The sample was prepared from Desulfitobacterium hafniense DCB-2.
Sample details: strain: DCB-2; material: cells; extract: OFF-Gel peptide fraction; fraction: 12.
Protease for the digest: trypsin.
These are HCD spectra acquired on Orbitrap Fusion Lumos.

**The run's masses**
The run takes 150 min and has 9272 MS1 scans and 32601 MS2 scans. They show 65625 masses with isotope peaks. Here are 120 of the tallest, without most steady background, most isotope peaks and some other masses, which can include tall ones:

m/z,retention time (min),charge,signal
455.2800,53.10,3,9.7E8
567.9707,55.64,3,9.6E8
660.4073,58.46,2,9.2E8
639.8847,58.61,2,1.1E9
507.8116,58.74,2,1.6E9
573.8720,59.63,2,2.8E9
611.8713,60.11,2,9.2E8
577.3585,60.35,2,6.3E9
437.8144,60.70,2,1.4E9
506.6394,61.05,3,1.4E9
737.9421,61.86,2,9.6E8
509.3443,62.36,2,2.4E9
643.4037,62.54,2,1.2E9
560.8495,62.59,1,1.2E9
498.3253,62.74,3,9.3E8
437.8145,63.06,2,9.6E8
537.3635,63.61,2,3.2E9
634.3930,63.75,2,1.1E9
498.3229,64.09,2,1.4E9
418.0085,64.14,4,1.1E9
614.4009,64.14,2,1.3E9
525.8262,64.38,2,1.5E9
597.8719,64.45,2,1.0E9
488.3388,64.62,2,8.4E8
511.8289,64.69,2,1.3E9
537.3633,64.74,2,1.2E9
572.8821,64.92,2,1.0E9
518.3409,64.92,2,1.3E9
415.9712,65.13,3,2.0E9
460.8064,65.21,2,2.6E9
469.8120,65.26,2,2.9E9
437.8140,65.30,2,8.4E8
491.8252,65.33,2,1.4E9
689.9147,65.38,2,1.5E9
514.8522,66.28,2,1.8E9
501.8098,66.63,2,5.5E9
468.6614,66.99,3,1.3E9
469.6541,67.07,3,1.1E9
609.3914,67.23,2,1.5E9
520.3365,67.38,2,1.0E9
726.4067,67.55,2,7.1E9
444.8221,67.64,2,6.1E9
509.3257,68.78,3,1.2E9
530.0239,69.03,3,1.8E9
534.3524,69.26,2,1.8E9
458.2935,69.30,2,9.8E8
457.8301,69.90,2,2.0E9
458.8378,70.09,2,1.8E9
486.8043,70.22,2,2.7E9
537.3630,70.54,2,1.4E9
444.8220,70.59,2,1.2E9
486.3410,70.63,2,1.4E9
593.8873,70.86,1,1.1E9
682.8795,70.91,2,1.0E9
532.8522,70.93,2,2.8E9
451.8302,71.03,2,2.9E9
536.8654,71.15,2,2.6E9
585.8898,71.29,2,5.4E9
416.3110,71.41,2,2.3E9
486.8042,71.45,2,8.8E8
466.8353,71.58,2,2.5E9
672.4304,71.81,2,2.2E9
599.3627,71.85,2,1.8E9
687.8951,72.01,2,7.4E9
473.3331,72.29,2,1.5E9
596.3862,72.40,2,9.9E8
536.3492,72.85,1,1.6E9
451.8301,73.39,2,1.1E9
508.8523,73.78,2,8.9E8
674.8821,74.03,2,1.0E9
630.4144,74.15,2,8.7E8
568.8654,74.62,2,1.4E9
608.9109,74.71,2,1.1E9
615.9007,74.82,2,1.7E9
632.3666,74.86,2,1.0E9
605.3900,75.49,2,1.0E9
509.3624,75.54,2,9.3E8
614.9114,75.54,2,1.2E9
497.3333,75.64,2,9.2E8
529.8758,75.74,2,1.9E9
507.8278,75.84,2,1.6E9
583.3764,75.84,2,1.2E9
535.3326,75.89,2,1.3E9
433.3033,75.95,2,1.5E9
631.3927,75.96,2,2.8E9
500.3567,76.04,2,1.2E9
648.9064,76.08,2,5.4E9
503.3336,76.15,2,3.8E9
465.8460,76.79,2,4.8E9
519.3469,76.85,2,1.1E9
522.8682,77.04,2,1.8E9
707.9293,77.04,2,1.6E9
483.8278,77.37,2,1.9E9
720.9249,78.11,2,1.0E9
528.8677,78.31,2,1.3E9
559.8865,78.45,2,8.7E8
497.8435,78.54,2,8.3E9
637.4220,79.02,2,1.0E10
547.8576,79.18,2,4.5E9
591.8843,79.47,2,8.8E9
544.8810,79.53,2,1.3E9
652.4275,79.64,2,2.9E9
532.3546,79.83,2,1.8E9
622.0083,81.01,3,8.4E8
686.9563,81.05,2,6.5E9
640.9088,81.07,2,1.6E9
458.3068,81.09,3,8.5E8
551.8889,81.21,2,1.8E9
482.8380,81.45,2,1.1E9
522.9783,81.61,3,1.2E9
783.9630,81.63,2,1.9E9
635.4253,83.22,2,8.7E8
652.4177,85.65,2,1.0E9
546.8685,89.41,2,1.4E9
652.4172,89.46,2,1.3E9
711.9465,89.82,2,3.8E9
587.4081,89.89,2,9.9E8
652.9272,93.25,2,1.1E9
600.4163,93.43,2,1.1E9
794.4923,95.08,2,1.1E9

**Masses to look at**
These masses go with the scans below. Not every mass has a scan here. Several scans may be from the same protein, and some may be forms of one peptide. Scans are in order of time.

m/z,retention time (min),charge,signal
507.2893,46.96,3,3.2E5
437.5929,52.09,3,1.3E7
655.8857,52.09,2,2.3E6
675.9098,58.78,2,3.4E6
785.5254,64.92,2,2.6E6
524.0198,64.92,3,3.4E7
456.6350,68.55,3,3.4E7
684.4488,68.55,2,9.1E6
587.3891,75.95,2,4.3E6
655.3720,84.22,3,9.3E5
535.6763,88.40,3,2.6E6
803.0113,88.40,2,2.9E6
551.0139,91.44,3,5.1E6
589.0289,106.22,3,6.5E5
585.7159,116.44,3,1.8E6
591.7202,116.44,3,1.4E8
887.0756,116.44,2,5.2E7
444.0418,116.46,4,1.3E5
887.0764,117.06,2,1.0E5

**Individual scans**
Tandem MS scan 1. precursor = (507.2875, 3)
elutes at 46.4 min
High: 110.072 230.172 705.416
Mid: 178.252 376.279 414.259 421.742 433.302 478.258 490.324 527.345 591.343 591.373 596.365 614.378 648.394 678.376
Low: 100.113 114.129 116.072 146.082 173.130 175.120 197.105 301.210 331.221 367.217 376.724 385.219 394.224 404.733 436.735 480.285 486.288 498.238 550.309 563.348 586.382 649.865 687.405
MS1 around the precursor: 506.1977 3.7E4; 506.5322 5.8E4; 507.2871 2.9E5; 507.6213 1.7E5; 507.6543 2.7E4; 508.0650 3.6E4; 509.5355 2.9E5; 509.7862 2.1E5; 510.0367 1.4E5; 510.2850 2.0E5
Top hit: (+229.16)-TM(+15.99)ISHGGTGGK(+229.16)
Confidence in the match: 99%
Also possible: -
Protein: Peptidase M24 (Dhaf_1797, B8FQF3)
Identified fragments: 110.07 is imm(H), 705.42 is y6, 230.17 is cleaved tag, 614.38 is b4-CH4SO, 490.32 is y3, 648.39 is y5, 678.38 is b4, 527.35 is b3-CH4SO, 478.26 is b2, 591.37 is y4, 591.34 is b3, 421.74 is y7²⁺, 414.26 is b2-CH4SO, 433.30 is y2, 376.28 is y1, 563.35 is a3, 331.22 is b1, 687.41 is y6-H2O, 436.74 is b6²⁺

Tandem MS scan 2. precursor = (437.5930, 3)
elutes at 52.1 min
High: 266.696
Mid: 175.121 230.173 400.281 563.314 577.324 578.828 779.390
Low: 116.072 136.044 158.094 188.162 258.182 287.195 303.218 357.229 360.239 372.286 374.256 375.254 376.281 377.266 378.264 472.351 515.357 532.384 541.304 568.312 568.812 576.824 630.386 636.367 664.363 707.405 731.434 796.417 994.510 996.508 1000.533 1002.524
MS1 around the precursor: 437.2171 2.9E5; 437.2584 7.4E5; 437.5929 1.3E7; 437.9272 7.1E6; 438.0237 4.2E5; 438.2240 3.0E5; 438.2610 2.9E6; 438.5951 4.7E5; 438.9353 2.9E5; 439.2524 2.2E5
Top hit: (+229.16)-GLM(+31.99)TDK(+229.16)R
Confidence in the match: 90%
Also possible: -
Protein: Small ribosomal subunit protein uS8 (rpsH, B8G1Y0)
Identified fragments: 266.70 is y2²⁺, 230.17 is cleaved tag, 779.39 is b5, 400.28 is b2, 175.12 is y1, 563.31 is b3, 287.20 is b1, 372.29 is a2, 515.36 is y2-NH3, 158.09 is y1-NH3, 636.37 is a4, 532.38 is y2, 664.36 is b4, 258.18 is y2-NH3²⁺, 630.39 is y3-NH3, 731.43 is y4-NH3

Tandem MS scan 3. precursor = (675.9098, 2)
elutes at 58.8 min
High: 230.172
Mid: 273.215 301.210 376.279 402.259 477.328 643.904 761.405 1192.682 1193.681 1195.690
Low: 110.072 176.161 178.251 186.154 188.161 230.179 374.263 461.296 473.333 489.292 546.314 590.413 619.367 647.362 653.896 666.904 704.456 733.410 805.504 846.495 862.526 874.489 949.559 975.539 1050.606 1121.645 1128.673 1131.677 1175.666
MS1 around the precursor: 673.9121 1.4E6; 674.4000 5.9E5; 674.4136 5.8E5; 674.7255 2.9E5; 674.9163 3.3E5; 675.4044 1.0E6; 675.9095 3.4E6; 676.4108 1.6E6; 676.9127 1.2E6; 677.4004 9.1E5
Top hit: (+229.16)-ATSGTNLTK(+229.16)
Confidence in the match: 99%
Also possible: -
Protein: Na/Pi-cotransporter II-related protein (Dhaf_0173, B8FZF8)
Identified fragments: 230.17 is cleaved tag, 761.41 is b6, 376.28 is y1, 301.21 is b1, 477.33 is y2, 273.22 is a1, 402.26 is b2, 874.49 is b7, 1050.61 is y8, 704.46 is y4, 647.36 is b5, 374.26 is a2, 546.31 is b4, 733.41 is a6, 619.37 is a5, 862.53 is y6, 949.56 is y7, 975.54 is b8, 489.29 is b3, 590.41 is y3, 846.50 is a7, 666.90 is prec-H2O²⁺, 805.50 is y5, 461.30 is a3

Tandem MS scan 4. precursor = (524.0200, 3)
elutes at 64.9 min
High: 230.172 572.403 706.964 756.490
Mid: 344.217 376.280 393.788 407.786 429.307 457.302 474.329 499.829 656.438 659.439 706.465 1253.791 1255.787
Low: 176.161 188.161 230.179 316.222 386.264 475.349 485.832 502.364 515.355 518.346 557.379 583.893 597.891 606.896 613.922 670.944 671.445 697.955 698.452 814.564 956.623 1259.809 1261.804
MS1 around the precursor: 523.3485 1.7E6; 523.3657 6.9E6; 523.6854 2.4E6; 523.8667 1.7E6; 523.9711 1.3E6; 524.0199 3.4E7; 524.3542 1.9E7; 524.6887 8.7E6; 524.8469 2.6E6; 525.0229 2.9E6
Top hit: (+229.16)-NLK(+229.16)PSPVK(+229.16)
Confidence in the match: 99%
Also possible: -
Protein: Methionyl-tRNA formyltransferase (fmt, B8FS80)
Identified fragments: 756.49 is y5, 230.17 is cleaved tag, 572.40 is y3, 376.28 is y1, 407.79 is b3²⁺, 344.22 is b1, 659.44 is y4, 457.30 is b2, 499.83 is b5²⁺, 429.31 is a2, 557.38 is y6²⁺, 814.56 is b3, 475.35 is y2, 316.22 is a1, 597.89 is b7²⁺, 613.92 is y7²⁺, 518.35 is prec-NH3³⁺

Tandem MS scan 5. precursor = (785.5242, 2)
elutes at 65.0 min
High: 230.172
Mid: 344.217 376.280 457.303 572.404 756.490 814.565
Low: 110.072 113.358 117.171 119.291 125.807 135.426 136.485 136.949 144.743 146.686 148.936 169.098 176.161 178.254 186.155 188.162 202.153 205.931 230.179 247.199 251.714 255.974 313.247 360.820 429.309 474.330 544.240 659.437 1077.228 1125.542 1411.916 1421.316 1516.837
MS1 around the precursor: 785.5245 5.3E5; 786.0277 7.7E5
The same neutral mass as scan 4, at another charge and at about the same time. The peaks in common include that scan's b1, b2, b3, y1, y3, y4 and y5.
Top hit: (+229.16)-NLK(+229.16)PSPVK(+229.16)
Confidence in the match: 99%
Also possible: -
Protein: Methionyl-tRNA formyltransferase (fmt, B8FS80)
Identified fragments: 230.17 is cleaved tag, 756.49 is y5, 344.22 is b1, 814.57 is b3, 376.28 is y1, 572.40 is y3, 457.30 is b2, 659.44 is y4, 429.31 is a2

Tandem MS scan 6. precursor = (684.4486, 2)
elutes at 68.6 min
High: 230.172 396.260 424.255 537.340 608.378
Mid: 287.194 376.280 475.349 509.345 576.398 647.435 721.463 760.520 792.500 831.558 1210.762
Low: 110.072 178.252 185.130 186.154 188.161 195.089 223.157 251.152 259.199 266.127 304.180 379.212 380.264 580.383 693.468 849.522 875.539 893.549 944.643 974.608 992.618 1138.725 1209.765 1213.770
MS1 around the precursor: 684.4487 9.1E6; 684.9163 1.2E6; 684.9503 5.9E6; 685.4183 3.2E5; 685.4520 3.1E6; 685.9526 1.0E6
Top hit: (+229.16)-GHIALATVK(+229.16)
Confidence in the match: 99%
Also possible: -
Protein: Peptidase M24 (Dhaf_4587, B8FWU0)
Identified fragments: 424.26 is b2, 608.38 is b4, 230.17 is cleaved tag, 537.34 is b3, 396.26 is a2, 376.28 is y1, 831.56 is y6, 721.46 is b5, 287.19 is b1, 647.44 is y4, 509.35 is a3, 576.40 is y3, 792.50 is b6, 760.52 is y5, 475.35 is y2, 110.07 is imm(H), 944.64 is y7, 875.54 is b7-H2O, 693.47 is a5, 223.16 is int. HI-CO, 259.20 is a1, 893.55 is b7, 580.38 is a4, 251.15 is int. HI, 974.61 is b8-H2O, 185.13 is int. IA, 992.62 is b8

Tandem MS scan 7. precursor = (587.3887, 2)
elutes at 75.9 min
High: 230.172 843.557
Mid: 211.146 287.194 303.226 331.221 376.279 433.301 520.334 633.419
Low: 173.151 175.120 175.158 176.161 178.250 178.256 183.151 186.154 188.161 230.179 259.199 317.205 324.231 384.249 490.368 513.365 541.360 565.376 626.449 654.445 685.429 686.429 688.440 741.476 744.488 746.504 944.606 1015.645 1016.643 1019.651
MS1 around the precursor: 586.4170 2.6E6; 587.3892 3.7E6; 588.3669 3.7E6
Top hit: (+229.16)-TPLLSGK(+229.16)
Confidence in the match: 99%
Also possible: -
Protein: Peptidase T-like protein (Dhaf_2199, B8FSM2)
Identified fragments: 230.17 is cleaved tag, 843.56 is y6, 331.22 is b1, 303.23 is a1, 520.33 is y3, 633.42 is y4, 376.28 is y1, 433.30 is y2, 211.15 is int. PL, 183.15 is int. PL-CO, 541.36 is b3, 746.50 is y5, 654.45 is b4, 513.37 is a3, 741.48 is b5, 324.23 is int. PLL, 626.45 is a4

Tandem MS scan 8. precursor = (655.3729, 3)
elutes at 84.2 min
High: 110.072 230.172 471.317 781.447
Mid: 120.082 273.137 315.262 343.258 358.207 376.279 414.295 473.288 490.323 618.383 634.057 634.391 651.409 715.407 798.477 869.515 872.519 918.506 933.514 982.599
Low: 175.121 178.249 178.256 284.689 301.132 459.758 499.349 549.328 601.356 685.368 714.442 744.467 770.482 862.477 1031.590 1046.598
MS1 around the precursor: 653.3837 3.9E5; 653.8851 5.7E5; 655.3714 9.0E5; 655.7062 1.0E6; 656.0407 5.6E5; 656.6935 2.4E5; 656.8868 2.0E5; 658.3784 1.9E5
Top hit: (+229.16)-LAGPM(+15.99)FALHYQNK(+229.16)
Confidence in the match: 99%
Also possible: -
Protein: Peptidase M24 (Dhaf_1797, B8FQF3)
Identified fragments: 230.17 is cleaved tag, 110.07 is imm(H), 781.45 is y4, 471.32 is b3, 618.38 is y3, 869.52 is b7-CH4SO, 490.32 is y2, 120.08 is imm(F), 715.41 is b5, 651.41 is b5-CH4SO, 798.48 is b6-CH4SO, 982.60 is b8-CH4SO, 918.51 is y5, 376.28 is y1, 343.26 is b1, 414.30 is b2, 273.14 is int. HY-CO, 315.26 is a1, 933.51 is b7, 601.36 is y3-NH3, 301.13 is int. HY, 459.76 is y5²⁺, 862.48 is b6, 1046.60 is b8, 1031.59 is y6

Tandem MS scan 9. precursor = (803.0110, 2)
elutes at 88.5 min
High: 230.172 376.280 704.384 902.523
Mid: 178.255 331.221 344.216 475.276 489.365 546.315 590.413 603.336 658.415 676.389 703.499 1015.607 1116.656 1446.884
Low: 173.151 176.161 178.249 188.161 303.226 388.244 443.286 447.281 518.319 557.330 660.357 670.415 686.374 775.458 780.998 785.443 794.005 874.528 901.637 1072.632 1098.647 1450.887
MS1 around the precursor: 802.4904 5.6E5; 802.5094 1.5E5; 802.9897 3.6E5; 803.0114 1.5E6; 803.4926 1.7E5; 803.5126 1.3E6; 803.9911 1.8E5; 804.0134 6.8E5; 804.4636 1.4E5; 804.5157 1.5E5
Top hit: (+229.16)-TGSAGTVVITLK(+229.16)
Confidence in the match: 99%
Also possible: -
Protein: Peptidase M24 (Dhaf_4587, B8FWU0)
Identified fragments: 230.17 is cleaved tag, 902.52 is b8, 376.28 is y1, 704.38 is b6, 590.41 is y3, 1015.61 is b9, 703.50 is y4, 475.28 is b3, 676.39 is a6, 489.37 is y2, 546.32 is b4, 1116.66 is b10, 603.34 is b5, 331.22 is b1, 447.28 is a3, 785.44 is b7-H2O, 518.32 is a4, 388.24 is b2, 901.64 is y6, 303.23 is a1, 1098.65 is b10-H2O, 874.53 is a8, 686.37 is b6-H2O, 794.01 is prec-H2O²⁺

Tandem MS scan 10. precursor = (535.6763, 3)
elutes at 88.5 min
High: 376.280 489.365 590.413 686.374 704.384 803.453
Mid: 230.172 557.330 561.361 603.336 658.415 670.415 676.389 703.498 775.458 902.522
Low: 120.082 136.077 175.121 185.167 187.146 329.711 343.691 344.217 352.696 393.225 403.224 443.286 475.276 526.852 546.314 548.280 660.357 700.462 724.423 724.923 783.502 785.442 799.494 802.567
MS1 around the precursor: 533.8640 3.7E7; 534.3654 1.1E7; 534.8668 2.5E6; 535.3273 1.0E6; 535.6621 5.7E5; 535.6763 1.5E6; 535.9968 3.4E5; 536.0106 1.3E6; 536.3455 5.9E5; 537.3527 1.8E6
The same neutral mass as scan 9, at another charge and at about the same time. Recurring here: that scan's b4, b5, b6, b8, y1, y2, y3 and y4.
Top hit: (+229.16)-TGSAGTVVITLK(+229.16)
Confidence in the match: 99%
Also possible: -
Protein: Peptidase M24 (Dhaf_4587, B8FWU0)
Identified fragments: 704.38 is b6, 376.28 is y1, 590.41 is y3, 803.45 is b7, 686.37 is b6-H2O, 489.37 is y2, 230.17 is cleaved tag, 703.50 is y4, 902.52 is b8, 603.34 is b5, 676.39 is a6, 775.46 is a7, 546.31 is b4, 785.44 is b7-H2O, 802.57 is y5, 475.28 is b3

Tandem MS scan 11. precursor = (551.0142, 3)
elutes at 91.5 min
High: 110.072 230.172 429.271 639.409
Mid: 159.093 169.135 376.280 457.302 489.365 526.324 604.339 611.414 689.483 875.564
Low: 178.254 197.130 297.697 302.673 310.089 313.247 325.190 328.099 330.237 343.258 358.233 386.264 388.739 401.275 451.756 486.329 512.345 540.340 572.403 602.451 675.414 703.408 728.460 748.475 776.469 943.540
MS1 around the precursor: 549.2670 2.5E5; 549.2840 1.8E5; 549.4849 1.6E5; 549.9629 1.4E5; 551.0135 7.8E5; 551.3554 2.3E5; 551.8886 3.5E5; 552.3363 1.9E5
Top hit: (+229.16)-GAAPIHWSILK(+229.16)
Confidence in the match: 99%
Also possible: -
Protein: Methionyl-tRNA formyltransferase (fmt, B8FS80)
Identified fragments: 230.17 is cleaved tag, 639.41 is b5, 110.07 is imm(H), 429.27 is b3, 689.48 is y4, 611.41 is a5, 376.28 is y1, 489.37 is y2, 875.56 is y5, 526.32 is b4, 159.09 is imm(W), 388.74 is b6²⁺, 358.23 is b2, 602.45 is y3, 776.47 is b6, 748.48 is a6, 330.24 is a2, 401.28 is a3

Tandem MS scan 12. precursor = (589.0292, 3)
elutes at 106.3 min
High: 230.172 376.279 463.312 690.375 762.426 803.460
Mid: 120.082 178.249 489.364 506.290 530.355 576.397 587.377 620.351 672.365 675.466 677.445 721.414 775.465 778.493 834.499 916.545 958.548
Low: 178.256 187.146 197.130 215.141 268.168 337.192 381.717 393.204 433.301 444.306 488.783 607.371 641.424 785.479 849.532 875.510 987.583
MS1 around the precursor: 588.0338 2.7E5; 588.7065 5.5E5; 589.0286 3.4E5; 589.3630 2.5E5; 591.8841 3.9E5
Top hit: (+229.16)-M(+31.99)IPSLLATSTLK(+229.16)
Confidence in the match: 90%
Also possible: -
Protein: 3-isopropylmalate dehydrogenase (leuB, Q24XT2)
Identified fragments: 803.46 is b5, 376.28 is y1, 690.38 is b4, 230.17 is cleaved tag, 489.36 is y2, 506.29 is b2, 672.37 is b4-H2O, 677.45 is y4, 775.47 is a5, 916.55 is b6, 778.49 is y5, 393.20 is b1, 187.15 is int. TL-CO, 197.13 is int. TL-H2O, 987.58 is b7, 849.53 is y6, 215.14 is int. TL

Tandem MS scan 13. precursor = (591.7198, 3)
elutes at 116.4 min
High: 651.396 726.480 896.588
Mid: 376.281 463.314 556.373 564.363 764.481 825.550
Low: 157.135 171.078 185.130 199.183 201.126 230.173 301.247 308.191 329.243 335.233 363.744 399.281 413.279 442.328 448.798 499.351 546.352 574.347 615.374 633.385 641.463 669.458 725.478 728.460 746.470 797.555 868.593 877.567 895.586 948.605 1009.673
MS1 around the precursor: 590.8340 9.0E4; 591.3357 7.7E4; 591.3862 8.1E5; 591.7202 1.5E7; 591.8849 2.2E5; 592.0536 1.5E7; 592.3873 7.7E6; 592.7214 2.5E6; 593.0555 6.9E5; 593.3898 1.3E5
Top hit: (+229.16)-VLGGLGVAILSTSK(+229.16)
Confidence in the match: 99%
Also possible: -
Protein: Small ribosomal subunit protein uS8 (rpsH, B8G1Y0)
Identified fragments: 726.48 is b6, 651.40 is y4, 896.59 is b8, 825.55 is b7, 463.31 is y2, 564.36 is y3, 764.48 is y5, 556.37 is b4, 376.28 is y1, 669.46 is b5, 230.17 is cleaved tag, 1009.67 is b9, 797.56 is a7, 329.24 is b1, 442.33 is b2, 633.39 is y4-H2O, 157.14 is int. AI-CO, 641.46 is a5, 877.57 is y6, 499.35 is b3, 746.47 is y5-H2O, 546.35 is y3-H2O, 301.25 is a1, 185.13 is int. AI, 868.59 is a8, 201.13 is int. LS, 948.61 is y7

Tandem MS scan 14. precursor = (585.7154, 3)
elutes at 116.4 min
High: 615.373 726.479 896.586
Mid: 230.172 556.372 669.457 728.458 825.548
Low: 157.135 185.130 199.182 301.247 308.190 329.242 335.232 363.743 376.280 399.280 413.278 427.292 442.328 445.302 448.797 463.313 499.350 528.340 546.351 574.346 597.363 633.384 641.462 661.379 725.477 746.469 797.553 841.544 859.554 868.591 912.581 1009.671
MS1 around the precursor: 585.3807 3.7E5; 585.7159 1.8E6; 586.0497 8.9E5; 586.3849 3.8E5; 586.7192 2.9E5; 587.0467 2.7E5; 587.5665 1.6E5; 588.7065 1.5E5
Compared with scan 13, the neutral mass is about 18.01 Da lighter. Shared peaks include scan 13's b4, b5, b6, b7, b8, b9, y1 and y2. Shifted by that mass: that scan's y3 to 546.35, y4 to 633.38, y5 to 746.47, y6 to 859.55.
Top hit: (+229.16)-VLGGLGVAILST(-18.01)SK(+229.16)
Confidence in the match: 65%
Also possible: (+229.16)-VLGGLGVAILSTS(-18.01)K(+229.16) (25%)
The site of the modification is ambiguous.
Protein: Small ribosomal subunit protein uS8 (rpsH, B8G1Y0)
Identified fragments (best match): 726.48 is b6, 615.37 is y4-H2O, 896.59 is b8, 825.55 is b7, 556.37 is b4, 230.17 is cleaved tag, 728.46 is y5-H2O, 669.46 is b5, 746.47 is y5, 1009.67 is b9, 797.55 is a7, 633.38 is y4, 329.24 is b1, 463.31 is y2, 376.28 is y1, 528.34 is y3-H2O, 308.19 is y4-H2O²⁺, 641.46 is a5, 442.33 is b2, 546.35 is y3, 157.14 is int. AI-CO, 499.35 is b3, 841.54 is y6-H2O, 445.30 is y2-H2O, 859.55 is y6, 912.58 is y7-H2O, 868.59 is a8, 301.25 is a1, 185.13 is int. AI

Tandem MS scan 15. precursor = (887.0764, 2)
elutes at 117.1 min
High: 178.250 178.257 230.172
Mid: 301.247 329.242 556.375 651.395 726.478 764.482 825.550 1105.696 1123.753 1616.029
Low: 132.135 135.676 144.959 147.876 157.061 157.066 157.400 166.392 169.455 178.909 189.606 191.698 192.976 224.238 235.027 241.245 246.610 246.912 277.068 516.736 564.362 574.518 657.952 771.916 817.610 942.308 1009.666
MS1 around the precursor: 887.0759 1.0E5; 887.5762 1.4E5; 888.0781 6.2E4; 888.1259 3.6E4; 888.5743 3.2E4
Same neutral mass as scan 13, at another charge. The peaks in common include scan 13's b1, b4, b6, b7, b9, y3, y4 and y5.
Top hit: (+229.16)-VLGGLGVAILSTSK(+229.16)
Confidence in the match: 99%
Also possible: -
Protein: Small ribosomal subunit protein uS8 (rpsH, B8G1Y0)
Identified fragments: 230.17 is cleaved tag, 301.25 is a1, 825.55 is b7, 726.48 is b6, 329.24 is b1, 556.38 is b4, 651.40 is y4, 764.48 is y5, 1009.67 is b9, 564.36 is y3

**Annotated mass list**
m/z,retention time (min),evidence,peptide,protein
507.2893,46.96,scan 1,(+229.16)-TM(+15.99)ISHGGTGGK(+229.16),Peptidase M24 (B8FQF3)
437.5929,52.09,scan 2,(+229.16)-GLM(+31.99)TDK(+229.16)R,rpsH
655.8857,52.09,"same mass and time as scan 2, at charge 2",(+229.16)-GLM(+31.99)TDK(+229.16)R,rpsH
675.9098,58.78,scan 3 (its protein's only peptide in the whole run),(+229.16)-ATSGTNLTK(+229.16),Na/Pi-cotransporter II-related protein (B8FZF8) (rests on one peptide)
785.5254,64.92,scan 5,(+229.16)-NLK(+229.16)PSPVK(+229.16),fmt
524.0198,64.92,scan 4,(+229.16)-NLK(+229.16)PSPVK(+229.16),fmt
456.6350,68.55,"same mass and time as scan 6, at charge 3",(+229.16)-GHIALATVK(+229.16),Peptidase M24 (B8FWU0)
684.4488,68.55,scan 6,(+229.16)-GHIALATVK(+229.16),Peptidase M24 (B8FWU0)
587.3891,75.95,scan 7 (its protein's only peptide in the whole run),(+229.16)-TPLLSGK(+229.16),Peptidase T-like protein (B8FSM2) (rests on one peptide)
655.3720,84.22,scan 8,(+229.16)-LAGPM(+15.99)FALHYQNK(+229.16),Peptidase M24 (B8FQF3)
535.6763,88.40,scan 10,(+229.16)-TGSAGTVVITLK(+229.16),Peptidase M24 (B8FWU0)
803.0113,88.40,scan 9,(+229.16)-TGSAGTVVITLK(+229.16),Peptidase M24 (B8FWU0)
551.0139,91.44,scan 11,(+229.16)-GAAPIHWSILK(+229.16),fmt
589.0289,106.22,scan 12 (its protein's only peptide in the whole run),(+229.16)-M(+31.99)IPSLLATSTLK(+229.16),leuB (rests on one peptide)
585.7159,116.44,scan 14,(+229.16)-VLGGLGVAILST(-18.01)SK(+229.16) (site uncertain),rpsH
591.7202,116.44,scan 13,(+229.16)-VLGGLGVAILSTSK(+229.16),rpsH
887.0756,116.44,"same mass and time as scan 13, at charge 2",(+229.16)-VLGGLGVAILSTSK(+229.16),rpsH
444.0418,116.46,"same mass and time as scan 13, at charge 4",(+229.16)-VLGGLGVAILSTSK(+229.16),rpsH
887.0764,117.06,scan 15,(+229.16)-VLGGLGVAILSTSK(+229.16),rpsH

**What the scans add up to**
- Scans 1 and 8: 2 peptides of Peptidase M24 (Dhaf_1797, B8FQF3). These scans cover residues 74-84 and 228-240 of its 391 residues.
- Scans 2, 13, 14 and 15: 2 peptides of Small ribosomal subunit protein uS8 (rpsH, B8G1Y0). These scans cover residues 97-117 of its 132 residues.
- Scans 4, 5 and 11: 2 peptides of Methionyl-tRNA formyltransferase (fmt, B8FS80). These scans cover residues 42-49 and 116-126 of its 320 residues.
- Scans 6, 9 and 10: 2 peptides of Peptidase M24 (Dhaf_4587, B8FWU0). These scans cover residues 49-60 and 430-438 of its 590 residues.